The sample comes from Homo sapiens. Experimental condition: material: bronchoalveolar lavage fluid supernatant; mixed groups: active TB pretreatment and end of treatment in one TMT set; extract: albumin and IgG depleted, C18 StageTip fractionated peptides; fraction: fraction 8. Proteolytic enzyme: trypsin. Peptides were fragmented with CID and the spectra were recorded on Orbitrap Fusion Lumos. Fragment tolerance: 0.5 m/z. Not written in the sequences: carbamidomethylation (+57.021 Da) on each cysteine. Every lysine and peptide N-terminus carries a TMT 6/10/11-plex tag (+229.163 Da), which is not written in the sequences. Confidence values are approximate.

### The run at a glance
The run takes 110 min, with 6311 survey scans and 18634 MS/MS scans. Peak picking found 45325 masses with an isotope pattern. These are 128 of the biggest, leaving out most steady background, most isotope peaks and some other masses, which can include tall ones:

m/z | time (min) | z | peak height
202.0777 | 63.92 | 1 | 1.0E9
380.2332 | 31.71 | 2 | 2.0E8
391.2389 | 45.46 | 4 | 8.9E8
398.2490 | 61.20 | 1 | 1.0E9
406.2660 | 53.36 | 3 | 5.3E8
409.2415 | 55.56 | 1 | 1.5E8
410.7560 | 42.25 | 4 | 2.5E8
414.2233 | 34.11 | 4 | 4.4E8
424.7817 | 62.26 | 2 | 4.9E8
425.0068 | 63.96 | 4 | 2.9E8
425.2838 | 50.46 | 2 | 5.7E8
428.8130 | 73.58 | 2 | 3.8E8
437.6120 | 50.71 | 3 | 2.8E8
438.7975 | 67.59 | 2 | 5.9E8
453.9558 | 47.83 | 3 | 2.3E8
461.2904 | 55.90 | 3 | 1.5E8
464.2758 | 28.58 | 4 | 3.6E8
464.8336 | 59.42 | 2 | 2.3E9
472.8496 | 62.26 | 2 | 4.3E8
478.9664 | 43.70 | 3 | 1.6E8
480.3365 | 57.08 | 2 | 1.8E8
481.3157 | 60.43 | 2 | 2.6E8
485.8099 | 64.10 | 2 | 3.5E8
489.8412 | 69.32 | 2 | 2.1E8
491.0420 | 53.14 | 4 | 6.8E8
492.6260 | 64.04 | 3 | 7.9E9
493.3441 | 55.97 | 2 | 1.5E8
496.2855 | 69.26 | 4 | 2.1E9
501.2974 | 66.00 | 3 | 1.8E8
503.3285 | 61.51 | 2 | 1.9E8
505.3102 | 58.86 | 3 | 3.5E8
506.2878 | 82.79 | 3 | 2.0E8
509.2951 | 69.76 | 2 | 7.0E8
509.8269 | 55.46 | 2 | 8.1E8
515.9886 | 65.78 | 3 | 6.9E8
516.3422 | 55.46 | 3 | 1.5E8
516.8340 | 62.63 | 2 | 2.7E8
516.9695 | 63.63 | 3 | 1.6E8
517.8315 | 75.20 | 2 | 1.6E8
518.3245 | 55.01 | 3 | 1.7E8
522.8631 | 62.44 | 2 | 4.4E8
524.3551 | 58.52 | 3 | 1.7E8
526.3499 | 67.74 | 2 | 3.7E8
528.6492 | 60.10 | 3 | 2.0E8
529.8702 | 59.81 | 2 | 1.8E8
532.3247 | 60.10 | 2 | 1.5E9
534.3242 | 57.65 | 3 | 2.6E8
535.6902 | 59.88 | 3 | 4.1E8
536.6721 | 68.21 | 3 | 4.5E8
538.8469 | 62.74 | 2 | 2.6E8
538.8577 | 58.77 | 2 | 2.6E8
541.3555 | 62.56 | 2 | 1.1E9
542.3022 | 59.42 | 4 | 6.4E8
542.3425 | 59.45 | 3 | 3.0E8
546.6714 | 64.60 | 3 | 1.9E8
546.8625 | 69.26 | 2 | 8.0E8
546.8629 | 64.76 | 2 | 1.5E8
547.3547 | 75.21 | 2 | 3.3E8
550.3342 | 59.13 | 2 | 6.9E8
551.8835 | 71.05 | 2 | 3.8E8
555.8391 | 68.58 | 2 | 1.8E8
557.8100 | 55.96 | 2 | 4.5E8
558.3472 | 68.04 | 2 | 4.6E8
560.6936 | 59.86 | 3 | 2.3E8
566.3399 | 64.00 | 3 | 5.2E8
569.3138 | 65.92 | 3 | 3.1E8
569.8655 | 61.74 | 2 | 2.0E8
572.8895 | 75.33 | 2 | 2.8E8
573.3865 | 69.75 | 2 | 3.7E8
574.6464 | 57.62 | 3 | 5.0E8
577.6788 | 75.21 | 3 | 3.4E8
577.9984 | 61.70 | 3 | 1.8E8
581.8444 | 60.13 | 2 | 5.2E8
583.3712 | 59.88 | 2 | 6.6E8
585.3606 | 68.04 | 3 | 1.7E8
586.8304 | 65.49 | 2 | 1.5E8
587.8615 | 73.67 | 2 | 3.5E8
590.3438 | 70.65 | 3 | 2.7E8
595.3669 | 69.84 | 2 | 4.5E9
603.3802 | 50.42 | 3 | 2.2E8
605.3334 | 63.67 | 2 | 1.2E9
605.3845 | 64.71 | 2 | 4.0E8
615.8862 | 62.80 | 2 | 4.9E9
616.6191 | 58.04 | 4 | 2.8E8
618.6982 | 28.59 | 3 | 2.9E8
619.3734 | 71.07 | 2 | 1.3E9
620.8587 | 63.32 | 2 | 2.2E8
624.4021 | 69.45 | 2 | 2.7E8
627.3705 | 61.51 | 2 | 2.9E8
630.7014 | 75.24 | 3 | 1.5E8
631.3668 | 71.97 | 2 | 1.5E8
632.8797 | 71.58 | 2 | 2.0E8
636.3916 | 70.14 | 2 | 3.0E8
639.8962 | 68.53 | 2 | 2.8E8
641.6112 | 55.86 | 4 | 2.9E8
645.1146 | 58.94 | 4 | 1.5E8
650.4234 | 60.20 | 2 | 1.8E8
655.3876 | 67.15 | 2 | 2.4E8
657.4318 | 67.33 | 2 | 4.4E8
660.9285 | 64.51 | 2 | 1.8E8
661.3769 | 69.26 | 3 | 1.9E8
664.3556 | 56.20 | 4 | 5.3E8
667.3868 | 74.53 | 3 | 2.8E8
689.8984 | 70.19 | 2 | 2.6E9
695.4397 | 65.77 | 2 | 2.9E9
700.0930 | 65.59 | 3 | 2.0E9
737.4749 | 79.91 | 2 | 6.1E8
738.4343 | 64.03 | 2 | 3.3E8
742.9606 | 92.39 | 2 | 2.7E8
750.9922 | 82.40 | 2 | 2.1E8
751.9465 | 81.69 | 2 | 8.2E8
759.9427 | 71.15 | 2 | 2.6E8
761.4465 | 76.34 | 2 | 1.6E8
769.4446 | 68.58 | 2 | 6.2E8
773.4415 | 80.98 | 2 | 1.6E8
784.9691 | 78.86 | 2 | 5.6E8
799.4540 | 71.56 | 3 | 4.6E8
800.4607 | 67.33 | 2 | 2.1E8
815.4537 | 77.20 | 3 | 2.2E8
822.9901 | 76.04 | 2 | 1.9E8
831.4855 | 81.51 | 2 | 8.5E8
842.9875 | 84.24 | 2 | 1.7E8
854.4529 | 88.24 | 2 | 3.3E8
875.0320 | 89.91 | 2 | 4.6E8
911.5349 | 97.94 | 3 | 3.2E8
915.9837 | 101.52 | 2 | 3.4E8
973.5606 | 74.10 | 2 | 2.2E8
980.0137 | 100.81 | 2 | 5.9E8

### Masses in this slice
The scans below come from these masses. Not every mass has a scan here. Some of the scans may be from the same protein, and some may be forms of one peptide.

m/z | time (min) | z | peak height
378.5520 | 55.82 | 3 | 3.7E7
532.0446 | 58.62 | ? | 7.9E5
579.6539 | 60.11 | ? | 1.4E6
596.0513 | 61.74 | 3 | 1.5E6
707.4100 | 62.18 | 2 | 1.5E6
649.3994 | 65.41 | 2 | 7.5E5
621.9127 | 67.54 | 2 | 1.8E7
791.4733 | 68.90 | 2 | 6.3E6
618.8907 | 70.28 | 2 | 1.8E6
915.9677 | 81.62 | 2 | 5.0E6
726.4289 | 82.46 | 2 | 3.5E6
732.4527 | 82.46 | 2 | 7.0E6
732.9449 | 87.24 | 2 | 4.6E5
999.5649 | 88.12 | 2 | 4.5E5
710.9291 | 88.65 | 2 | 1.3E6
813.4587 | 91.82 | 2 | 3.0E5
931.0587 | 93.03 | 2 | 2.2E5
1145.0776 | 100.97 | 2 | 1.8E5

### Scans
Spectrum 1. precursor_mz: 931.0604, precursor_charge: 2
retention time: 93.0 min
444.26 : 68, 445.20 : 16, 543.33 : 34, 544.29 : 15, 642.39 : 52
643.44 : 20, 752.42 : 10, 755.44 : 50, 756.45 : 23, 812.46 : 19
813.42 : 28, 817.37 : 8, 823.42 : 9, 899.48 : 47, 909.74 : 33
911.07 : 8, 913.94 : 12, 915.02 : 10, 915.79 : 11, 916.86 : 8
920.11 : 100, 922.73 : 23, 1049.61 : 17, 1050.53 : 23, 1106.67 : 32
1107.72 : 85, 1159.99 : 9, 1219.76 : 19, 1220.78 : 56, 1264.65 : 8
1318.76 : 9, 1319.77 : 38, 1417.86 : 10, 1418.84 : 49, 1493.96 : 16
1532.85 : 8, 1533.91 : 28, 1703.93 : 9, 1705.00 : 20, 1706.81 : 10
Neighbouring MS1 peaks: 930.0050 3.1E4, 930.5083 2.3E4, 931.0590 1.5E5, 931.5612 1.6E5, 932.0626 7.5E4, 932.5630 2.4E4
Explained peaks: b2 444.26 | b4 642.39 | b5 755.44 | b3 543.33 | b7 909.74 | y10 1106.67 | b5 iso1 756.45 | b4 iso1 643.44 | y11 1219.76 | b6 812.46 | y9 1049.61 | b2 iso1 445.20 | b3 iso1 544.29 | y13 1417.86 | y12 1318.76 | y14 1532.85
Likeliest peptide: VDVVLGPIQLQTPPR
Match probability: 99%

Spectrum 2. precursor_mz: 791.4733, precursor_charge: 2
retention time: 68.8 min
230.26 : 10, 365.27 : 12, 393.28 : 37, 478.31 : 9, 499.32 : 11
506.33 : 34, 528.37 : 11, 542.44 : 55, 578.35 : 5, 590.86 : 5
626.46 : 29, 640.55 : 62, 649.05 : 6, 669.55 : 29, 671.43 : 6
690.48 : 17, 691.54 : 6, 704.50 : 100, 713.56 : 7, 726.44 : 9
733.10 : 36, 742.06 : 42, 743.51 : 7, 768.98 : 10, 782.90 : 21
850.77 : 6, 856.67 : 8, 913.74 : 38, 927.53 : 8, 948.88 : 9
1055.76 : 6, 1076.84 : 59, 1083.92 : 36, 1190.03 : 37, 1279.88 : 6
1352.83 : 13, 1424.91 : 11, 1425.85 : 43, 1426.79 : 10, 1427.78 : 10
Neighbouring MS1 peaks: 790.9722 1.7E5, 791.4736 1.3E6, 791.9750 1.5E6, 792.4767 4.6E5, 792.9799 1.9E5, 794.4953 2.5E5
Explained peaks: b8++ 704.50 | b7++ 640.55 | y8 1076.84 | b5++ 542.44 | y7 913.74 | y9 1190.03 | b1 393.28 | b5 1083.92 | b9++ 733.10 | b2 506.33 | b3 669.55 | precursor-H2O++ 782.90 | a1 365.27 | y5 499.32 | b4 726.44 | a2 478.31 | y6 856.67 | a5 1055.76 | b7 1279.88 | b6++ 590.86
Likeliest peptide: YIYGKPVQGV
Match probability: 99%

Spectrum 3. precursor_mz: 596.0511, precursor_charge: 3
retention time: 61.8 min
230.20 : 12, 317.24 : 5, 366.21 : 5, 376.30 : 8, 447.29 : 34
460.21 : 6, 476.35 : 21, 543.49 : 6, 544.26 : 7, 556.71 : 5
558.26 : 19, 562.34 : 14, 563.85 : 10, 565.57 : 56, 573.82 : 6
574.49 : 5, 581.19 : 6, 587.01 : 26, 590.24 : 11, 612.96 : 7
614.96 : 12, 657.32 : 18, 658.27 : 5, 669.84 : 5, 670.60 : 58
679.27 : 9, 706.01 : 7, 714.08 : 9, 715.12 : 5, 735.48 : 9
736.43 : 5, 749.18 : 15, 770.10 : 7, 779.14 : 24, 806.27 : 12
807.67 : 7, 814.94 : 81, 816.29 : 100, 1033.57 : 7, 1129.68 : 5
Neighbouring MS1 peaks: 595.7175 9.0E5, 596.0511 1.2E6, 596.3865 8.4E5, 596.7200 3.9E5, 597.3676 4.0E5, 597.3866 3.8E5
Explained peaks: b8++ 670.60 | y6++ 565.57 | y2 447.29 | b3 558.26 | b4 657.32 | y3 562.34 | y7++ 614.96 | precursor-H2O+++ 590.24 | y9++ 735.48 | y8++ 679.27 | y1 376.30 | y3-H2O 544.26 | b7++ 612.96 | b9++ 706.01 | y4++ 460.21 | b4 iso1 658.27 | y6 1129.68 | b1 317.24
Likeliest peptide: SLQVPLKDAK
Match probability: 99%

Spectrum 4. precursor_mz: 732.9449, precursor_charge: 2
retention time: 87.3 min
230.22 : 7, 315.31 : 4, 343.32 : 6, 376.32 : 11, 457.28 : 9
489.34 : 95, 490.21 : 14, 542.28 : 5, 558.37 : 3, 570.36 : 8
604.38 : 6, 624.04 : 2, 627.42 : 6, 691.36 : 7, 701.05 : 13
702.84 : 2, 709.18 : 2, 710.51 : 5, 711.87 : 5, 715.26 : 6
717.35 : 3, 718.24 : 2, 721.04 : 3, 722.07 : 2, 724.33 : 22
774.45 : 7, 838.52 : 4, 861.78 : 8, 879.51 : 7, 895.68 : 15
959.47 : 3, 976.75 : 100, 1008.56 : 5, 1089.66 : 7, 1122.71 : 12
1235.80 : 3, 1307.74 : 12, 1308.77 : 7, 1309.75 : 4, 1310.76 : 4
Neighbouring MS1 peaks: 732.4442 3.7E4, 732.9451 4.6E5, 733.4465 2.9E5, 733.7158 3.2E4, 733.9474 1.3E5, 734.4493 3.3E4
Explained peaks: b7 976.75 | y2 489.34 | y6 895.68 | y2 iso1 490.21 | y8 1122.71 | y1 376.32 | b2 457.28 | b3 570.36 | y4 691.36 | b5 774.45 | b8 1089.66 | y3 604.38 | b1 343.32 | b4 627.42 | a3 542.28 | y7 1008.56 | y5 838.52 | a1 315.31 | b7-NH3 959.47
Likeliest peptide: INLGFSN[Deamidated]LK
Match probability: 99%

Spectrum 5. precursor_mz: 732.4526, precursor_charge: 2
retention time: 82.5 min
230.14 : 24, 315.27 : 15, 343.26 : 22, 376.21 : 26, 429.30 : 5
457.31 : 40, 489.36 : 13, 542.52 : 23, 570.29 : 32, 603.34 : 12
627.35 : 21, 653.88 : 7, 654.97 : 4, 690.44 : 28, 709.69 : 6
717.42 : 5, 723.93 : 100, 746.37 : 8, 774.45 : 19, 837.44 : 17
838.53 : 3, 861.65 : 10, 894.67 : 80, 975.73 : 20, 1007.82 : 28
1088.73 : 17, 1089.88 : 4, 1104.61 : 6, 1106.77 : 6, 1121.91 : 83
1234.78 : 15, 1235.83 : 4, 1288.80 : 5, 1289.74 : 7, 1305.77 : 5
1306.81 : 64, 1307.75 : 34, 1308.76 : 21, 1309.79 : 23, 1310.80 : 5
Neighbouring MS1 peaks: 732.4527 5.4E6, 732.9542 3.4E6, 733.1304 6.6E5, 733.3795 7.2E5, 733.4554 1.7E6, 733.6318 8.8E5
Relative to scan 4, the neutral mass is about 0.98 Da lighter. Recurring here: scan 4's b1, b2, b3, b4, b5, y1 and y2.
Explained peaks: precursor-H2O++ 723.93 | y8 1121.91 | y6 894.67 | b2 457.31 | b3 570.29 | y4 690.44 | y7 1007.82 | y1 376.21 | a3 542.52 | b1 343.26 | b4 627.35 | b7 975.73 | b5 774.45 | y5 837.44 | b8 1088.73 | a1 315.27 | y2 489.36 | y3 603.34 | b6 861.65 | y8-NH3 1104.61 | a2 429.30 | b8 iso1 1089.88 | y5 iso1 838.53
Likeliest peptide: INLGFSNLK
Match probability: 99%

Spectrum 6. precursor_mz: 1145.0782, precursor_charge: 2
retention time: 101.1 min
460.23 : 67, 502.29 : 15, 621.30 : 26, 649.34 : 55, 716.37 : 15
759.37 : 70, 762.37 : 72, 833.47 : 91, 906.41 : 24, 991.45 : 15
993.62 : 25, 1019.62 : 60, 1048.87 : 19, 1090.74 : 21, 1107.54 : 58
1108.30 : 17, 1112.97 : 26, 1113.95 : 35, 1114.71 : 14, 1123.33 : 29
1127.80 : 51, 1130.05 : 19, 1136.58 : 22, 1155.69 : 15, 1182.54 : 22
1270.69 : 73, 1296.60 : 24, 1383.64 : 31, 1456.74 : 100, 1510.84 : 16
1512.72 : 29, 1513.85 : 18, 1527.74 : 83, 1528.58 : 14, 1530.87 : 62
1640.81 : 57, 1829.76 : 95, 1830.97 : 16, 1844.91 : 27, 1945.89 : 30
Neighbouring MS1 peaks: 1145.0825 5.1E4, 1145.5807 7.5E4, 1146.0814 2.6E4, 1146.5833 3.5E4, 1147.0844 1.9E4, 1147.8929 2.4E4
Explained peaks: y12 1456.74 | b14 1829.76 | b6 833.47 | y13 1527.74 | y11 1270.69 | b5 762.37 | y7 759.37 | y4 460.23 | b11 1530.87 | b7 1019.62 | y10 1107.54 | y14 1640.81 | b4 649.34 | b10 1383.64 | y17 1945.89 | b11-H2O 1512.72 | y16 1844.91 | a4 621.30 | y9 993.62 | b9 1296.60 | y8 906.41 | b8 1182.54 | b11-H2O iso1 1513.85 | y13-NH3 1510.84 | a7 991.45 | b3 502.29 | y13 iso1 1528.58
Likeliest peptide: NTGFLAWYNSFPSDATLR
Match probability: 99%

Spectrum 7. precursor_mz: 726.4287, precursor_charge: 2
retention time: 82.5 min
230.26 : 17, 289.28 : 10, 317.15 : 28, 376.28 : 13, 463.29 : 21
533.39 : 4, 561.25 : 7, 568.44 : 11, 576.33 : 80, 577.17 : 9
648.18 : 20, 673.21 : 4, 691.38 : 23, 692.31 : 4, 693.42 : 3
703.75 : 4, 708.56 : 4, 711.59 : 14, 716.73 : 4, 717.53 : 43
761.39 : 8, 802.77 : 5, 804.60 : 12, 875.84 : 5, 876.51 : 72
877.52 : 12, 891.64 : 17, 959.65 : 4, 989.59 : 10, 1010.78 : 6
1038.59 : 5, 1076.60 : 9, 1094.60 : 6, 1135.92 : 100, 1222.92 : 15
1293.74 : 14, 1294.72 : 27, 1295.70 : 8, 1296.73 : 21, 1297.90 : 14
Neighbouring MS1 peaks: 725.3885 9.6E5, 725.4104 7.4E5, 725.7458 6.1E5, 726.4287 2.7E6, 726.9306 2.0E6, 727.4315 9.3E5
Explained peaks: y8 1135.92 | y3 576.33 | b6 876.51 | precursor-H2O++ 717.53 | b1 317.15 | y4 691.38 | y2 463.29 | b4 648.18 | y6 891.64 | y1 376.28 | y5 804.60 | b6 iso1 877.52 | y8++ 568.44 | a1 289.28 | b7 989.59 | b8 1076.60 | y3 iso1 577.17 | b5 761.39 | b3 561.25 | y7 1038.59 | y4 iso1 692.31 | a3 533.39
Likeliest peptide: SPFSLDLSK
Match probability: 99%

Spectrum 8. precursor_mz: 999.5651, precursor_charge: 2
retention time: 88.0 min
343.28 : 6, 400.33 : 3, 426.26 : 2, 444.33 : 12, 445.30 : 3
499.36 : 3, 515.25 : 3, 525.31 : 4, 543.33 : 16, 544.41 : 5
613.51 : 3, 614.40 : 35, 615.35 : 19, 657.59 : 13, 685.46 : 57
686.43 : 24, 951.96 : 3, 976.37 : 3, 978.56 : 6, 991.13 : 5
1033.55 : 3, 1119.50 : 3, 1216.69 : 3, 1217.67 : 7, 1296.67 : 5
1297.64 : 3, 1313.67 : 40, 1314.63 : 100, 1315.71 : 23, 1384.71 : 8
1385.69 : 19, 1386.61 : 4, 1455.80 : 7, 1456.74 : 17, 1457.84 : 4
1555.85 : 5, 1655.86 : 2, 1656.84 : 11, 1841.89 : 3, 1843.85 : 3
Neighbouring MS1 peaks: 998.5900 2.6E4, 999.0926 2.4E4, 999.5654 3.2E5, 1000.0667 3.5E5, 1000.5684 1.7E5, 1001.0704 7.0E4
Explained peaks: b5 685.46 | y13 1313.67 | b4 614.40 | b5 iso1 686.43 | b4 iso1 615.35 | b3 543.33 | y13++ or a5 657.59 | b2 444.33 | y14 1384.71 | b12-NH3 1217.67 | y15 1455.80 | b1 343.28 | b3 iso1 544.41 | y13-NH3 1296.67 | b3-H2O 525.31 | a3 515.25 | y3-NH3 400.33 | y13-NH3 iso1 1297.64 | b2 iso1 445.30 | y11 1119.50 | y17 1655.86 | b2-H2O 426.26
Likeliest peptide: LTVAAPPSGGPGFLSIER
Match probability: 90%

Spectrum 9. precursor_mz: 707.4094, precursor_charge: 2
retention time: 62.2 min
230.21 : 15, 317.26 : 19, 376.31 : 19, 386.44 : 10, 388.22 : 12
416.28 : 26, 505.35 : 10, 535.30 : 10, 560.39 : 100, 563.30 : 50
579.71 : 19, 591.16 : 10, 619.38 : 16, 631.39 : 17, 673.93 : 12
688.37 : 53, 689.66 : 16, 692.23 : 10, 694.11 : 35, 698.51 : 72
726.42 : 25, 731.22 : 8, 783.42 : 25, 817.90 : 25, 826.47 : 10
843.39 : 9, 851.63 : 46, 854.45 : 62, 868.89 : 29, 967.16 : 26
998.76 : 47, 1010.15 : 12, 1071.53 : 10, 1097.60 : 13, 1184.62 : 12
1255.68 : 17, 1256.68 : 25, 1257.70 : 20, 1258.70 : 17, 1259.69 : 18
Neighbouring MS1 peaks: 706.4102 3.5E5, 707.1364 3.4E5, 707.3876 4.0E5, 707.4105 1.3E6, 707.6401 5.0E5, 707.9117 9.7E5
Explained peaks: y3 560.39 | precursor-H2O++ 698.51 | b6 854.45 | y5 688.37 | b3 563.30 | y7 998.76 | y6 851.63 | b2 416.28 | b4 726.42 | b5 783.42 | b1 317.26 | y1 376.31 | y4 631.39 | y8 1097.60 | a2 388.22 | a6 826.47 | a3 535.30
Likeliest peptide: SVFYGAPSK
Match probability: 99%

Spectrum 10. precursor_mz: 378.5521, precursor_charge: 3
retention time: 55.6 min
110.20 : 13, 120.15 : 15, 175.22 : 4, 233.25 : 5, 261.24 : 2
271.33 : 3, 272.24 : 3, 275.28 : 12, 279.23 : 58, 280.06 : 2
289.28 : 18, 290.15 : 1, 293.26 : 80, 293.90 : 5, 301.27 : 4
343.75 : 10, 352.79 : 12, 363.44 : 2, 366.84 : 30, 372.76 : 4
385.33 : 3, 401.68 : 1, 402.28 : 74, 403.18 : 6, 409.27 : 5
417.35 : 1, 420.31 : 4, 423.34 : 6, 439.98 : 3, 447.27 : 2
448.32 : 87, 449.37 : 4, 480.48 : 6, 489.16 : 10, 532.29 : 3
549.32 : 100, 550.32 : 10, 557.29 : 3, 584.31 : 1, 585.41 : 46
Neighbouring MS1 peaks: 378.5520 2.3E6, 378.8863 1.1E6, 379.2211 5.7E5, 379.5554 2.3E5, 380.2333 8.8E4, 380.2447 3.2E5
Explained peaks: y4 549.32 | b2 448.32 | b3++ 293.26 | y3 402.28 | b3 585.41 | b4++ 366.84 | y2 289.28 | Imm-F 120.15 | Imm-H 110.20 | y4++ 275.28 | y4 iso1 550.32 | y5++ 343.75 | b5++ 423.34 | y3 iso1 403.18 | b6++ 480.48 | y1 175.22 | b1 301.27 | b2 iso1 449.37 | a2 420.31 | y3-NH3 385.33
Likeliest peptide: AFHFLNR
Match probability: 99%

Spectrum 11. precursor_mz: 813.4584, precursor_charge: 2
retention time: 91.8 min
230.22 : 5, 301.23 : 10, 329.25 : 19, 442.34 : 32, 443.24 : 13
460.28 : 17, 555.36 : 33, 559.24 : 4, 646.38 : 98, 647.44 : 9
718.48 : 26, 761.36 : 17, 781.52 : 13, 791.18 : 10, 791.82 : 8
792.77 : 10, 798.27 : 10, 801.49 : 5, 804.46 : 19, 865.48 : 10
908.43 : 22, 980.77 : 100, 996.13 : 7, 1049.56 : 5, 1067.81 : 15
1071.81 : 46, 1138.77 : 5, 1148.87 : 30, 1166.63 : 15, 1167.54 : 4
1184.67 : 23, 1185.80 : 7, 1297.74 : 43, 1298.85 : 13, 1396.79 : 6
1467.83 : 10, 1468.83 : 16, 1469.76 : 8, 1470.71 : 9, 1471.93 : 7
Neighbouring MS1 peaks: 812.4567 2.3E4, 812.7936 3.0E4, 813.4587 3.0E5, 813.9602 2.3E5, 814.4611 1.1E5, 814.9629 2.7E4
Explained peaks: b6 980.77 | y6 646.38 | y11 1297.74 | b3 555.36 | b2 442.34 | b4 718.48 | y10 1184.67 | y8 908.43 | b1 329.25 | precursor-H2O++ 804.46 | y7 761.36 | y4 460.28 | b8 1166.63 | b7 1067.81 | y11 iso1 1298.85 | a1 301.23 | b5 865.48 | y6 iso1 647.44 | y10 iso1 1185.80 | b7-H2O 1049.56 | a8 1138.77 | y5 559.24
Likeliest peptide: VLLYFDSVPTSR
Match probability: 99%

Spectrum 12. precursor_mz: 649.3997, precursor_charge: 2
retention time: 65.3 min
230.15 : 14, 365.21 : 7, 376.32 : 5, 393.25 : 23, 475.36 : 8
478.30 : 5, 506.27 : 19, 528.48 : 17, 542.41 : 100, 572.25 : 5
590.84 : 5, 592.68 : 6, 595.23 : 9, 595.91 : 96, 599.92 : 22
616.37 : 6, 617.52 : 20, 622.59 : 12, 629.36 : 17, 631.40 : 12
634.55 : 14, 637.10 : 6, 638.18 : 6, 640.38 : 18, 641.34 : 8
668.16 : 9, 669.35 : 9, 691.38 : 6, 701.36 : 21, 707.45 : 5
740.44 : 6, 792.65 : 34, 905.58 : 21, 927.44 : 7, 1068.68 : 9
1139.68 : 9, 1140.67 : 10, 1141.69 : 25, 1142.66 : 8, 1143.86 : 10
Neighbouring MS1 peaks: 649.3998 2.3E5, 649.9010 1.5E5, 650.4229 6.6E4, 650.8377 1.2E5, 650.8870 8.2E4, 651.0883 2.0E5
Against scan 2, the neutral mass is about 284.15 Da lighter. The peaks in common include that scan's b1, b2, b3, b5++ and b6++. Moved by the same mass: that scan's y6 to 572.25 (y3 here), y7 to 629.36 (y4 here), y8 to 792.65 (y5 here), y9 to 905.58 (y6 here).
Explained peaks: b5++ 542.41 | y5 792.65 | b1 393.25 | y6 905.58 | b2 506.27 | precursor-H2O++ 640.38 | y4 629.36 | b3 669.35 | a1 365.21 | a2 478.30 | y3 572.25 | b6++ 590.84
Likeliest peptide: YIYGKPV
Match probability: 99%

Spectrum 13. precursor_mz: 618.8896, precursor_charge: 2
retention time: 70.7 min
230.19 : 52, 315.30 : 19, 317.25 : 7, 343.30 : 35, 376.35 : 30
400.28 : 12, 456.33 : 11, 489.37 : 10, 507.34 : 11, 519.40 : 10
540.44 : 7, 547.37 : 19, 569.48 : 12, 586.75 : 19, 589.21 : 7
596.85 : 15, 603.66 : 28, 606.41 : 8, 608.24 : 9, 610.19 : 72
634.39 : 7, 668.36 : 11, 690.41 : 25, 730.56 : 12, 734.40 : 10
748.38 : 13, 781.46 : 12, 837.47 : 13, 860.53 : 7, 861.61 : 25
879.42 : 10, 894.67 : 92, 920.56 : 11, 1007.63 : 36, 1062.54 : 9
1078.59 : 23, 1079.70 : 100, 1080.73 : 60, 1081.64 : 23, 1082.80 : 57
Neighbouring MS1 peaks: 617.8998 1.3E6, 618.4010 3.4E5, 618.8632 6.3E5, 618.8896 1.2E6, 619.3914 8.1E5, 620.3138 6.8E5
Compared with scan 5, this peptide measures about 227.13 Da lighter. Recurring here: scan 5's b1, y1, y2, y3, y4, y5 and y6. Moved by the same mass: that scan's b4 to 400.28 (b2 here), b5 to 547.37 (b3 here), b6 to 634.39 (b4 here), b7 to 748.38 (b5 here), b8 to 861.61 (b6 here).
Explained peaks: y6 894.67 | precursor-H2O++ 610.19 | b1 343.30 | y1 376.35 | y3 603.66 | y4 690.41 | b6 861.61 | b3 547.37 | a1 315.30 | b5 748.38 | y5 837.47 | b2 400.28 | b5-H2O 730.56 | a3 519.40 | y2 489.37 | a4 606.41 | b4 634.39
Likeliest peptide: LGFSNLK
Match probability: 99%

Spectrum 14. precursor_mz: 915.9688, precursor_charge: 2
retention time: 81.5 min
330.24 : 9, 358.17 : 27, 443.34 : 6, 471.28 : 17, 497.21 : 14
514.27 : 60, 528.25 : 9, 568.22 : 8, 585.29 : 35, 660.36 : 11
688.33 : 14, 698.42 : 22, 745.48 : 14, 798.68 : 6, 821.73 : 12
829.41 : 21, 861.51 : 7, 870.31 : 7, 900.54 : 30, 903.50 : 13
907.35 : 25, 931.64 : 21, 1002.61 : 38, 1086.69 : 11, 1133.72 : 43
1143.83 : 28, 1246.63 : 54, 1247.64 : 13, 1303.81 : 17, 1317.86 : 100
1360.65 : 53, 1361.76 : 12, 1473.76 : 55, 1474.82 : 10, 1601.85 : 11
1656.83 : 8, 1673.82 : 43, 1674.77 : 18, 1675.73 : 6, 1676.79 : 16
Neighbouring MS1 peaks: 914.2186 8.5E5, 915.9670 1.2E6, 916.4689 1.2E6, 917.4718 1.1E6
Explained peaks: b10 1317.86 | y5 514.27 | y14 1473.76 | b9 1246.63 | y13 1360.65 | b8 1133.72 | b7 1002.61 | y6 585.29 | y9 900.54 | y11 1143.83 | b1 358.17 | precursor-H2O++ 907.35 | y7 698.42 | b6 931.64 | y8 829.41 | y12 1303.81 | b2 471.28 | b5 745.48 | b4 688.33 | y5-NH3 497.21 | b9 iso1 1247.64 | a6 903.50 | y13 iso1 1361.76 | y10 1086.69 | a4 660.36 | y14 iso1 1474.82 | b3 528.25 | a1 330.24 | y6-NH3 568.22 | b14 1656.83 | a2 443.34
Likeliest peptide: QLGCGWAMLAPGNAR
Match probability: 99%

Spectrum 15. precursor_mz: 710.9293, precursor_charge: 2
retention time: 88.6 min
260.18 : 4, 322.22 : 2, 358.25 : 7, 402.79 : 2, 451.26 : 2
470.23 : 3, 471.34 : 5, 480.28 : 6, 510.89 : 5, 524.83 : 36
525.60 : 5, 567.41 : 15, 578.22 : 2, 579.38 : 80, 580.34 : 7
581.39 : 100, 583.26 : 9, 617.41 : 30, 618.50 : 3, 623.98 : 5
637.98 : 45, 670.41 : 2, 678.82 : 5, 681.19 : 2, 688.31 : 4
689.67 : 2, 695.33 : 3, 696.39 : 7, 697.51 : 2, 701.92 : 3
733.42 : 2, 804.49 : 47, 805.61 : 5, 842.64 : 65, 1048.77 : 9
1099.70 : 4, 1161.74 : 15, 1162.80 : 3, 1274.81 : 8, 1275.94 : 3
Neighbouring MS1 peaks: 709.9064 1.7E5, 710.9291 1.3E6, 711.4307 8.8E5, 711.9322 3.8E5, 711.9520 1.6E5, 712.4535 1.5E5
Explained peaks: b9++ 581.39 | b3 579.38 | y8 842.64 | b6 804.49 | b10++ 637.98 | b8++ 524.83 | y5 617.41 | b9 1161.74 | b8 1048.77 | b10 1274.81 | b3 iso1 580.34 | b2 480.28 | b6 iso1 805.61 | y2 260.18 | y6 688.31 | y5 iso1 618.50 | b9 iso1 1162.80 | b10 iso1 1275.94 | precursor-H2O++ 701.92 | b7++ 451.26 | b6++ 402.79 | y6-H2O 670.41 | b5 733.42
Likeliest peptide: HLVPGAPFLLQ
Match probability: 99%

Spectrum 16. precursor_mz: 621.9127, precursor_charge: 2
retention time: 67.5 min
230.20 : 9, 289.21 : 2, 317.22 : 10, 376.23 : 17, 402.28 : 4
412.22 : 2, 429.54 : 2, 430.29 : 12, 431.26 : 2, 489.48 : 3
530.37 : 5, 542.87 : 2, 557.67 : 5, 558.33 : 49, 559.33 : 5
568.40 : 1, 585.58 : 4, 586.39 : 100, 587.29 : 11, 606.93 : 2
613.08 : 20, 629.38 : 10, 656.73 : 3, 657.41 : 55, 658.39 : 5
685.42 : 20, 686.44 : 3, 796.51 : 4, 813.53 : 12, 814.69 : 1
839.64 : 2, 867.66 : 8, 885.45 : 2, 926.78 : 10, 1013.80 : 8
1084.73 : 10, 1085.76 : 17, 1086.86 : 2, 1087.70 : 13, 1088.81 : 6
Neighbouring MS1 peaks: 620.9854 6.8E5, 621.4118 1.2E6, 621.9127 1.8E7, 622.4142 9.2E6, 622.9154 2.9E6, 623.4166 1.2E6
Compared with scan 3, the neutral mass is about 543.32 Da lighter. Recurring here: that scan's b1, b3, b4 and y1. Shifted by that mass: that scan's y6 to 586.39 (y3 here).
Explained peaks: y3 586.39 | b4 657.41 | b3 558.33 | y4 685.42 | precursor-H2O++ 613.08 | y1 376.23 | y5 813.53 | b2 430.29 | y3 iso1 587.29 | b1 317.22 | y6 926.78 | a4 629.38 | b6 867.66 | b4 iso1 658.39 | b3 iso1 559.33 | a3 530.37 | a2 402.28 | y5-NH3 796.51 | y2 489.48 | y4 iso1 686.44 | a1 289.21 | b2 iso1 431.26 | y3-H2O 568.40 | y5 iso1 814.69
Likeliest peptide: SLQVPLK
Match probability: 99%

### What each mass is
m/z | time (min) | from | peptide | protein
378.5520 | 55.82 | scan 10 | AFHFLNR | DMBT1
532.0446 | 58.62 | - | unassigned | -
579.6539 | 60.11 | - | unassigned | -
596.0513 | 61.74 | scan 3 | SLQVPLKDAK | C4B (or a close relative)
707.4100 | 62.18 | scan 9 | SVFYGAPSK | C4B (or a close relative)
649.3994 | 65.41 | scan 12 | YIYGKPV | C4B (or a close relative)
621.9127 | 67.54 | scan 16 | SLQVPLK | C4B (or a close relative)
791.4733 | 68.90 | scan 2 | YIYGKPVQGV | C4B (or a close relative)
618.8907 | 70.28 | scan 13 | LGFSNLK | DMBT1
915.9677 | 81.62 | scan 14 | QLGCGWAMLAPGNAR | DMBT1
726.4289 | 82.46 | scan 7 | SPFSLDLSK | C4B (or a close relative)
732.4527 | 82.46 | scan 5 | INLGFSNLK | DMBT1
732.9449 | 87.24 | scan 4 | INLGFSN[Deamidated]LK | DMBT1
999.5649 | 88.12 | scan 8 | LTVAAPPSGGPGFLSIER | C4B (or a close relative)
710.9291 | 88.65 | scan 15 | HLVPGAPFLLQ | C4B (or a close relative)
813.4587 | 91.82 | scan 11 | VLLYFDSVPTSR | C4B (or a close relative)
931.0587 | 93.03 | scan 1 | VDVVLGPIQLQTPPR | DMBT1
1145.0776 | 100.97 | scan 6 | NTGFLAWYNSFPSDATLR | DMBT1

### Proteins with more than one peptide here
- Scans 1, 4, 5, 6, 10, 13 and 14: 6 peptides of Scavenger receptor cysteine-rich domain-containing protein DMBT1 (DMBT1, Q9UGM3). These scans cover residues 534-548, 1804-1812, 1867-1884, 2346-2352 and 2393-2407 of its 2413 residues.
- Scans 2, 3, 7, 8, 9, 11, 12, 15 and 16: 9 peptides of Complement C4-B (C4B, P0C0L5). These scans cover residues 86-95, 270-279, 365-373, 377-387, 460-477, 1522-1533 and 1567-1575 of its 1744 residues. Each could also come from a close relative.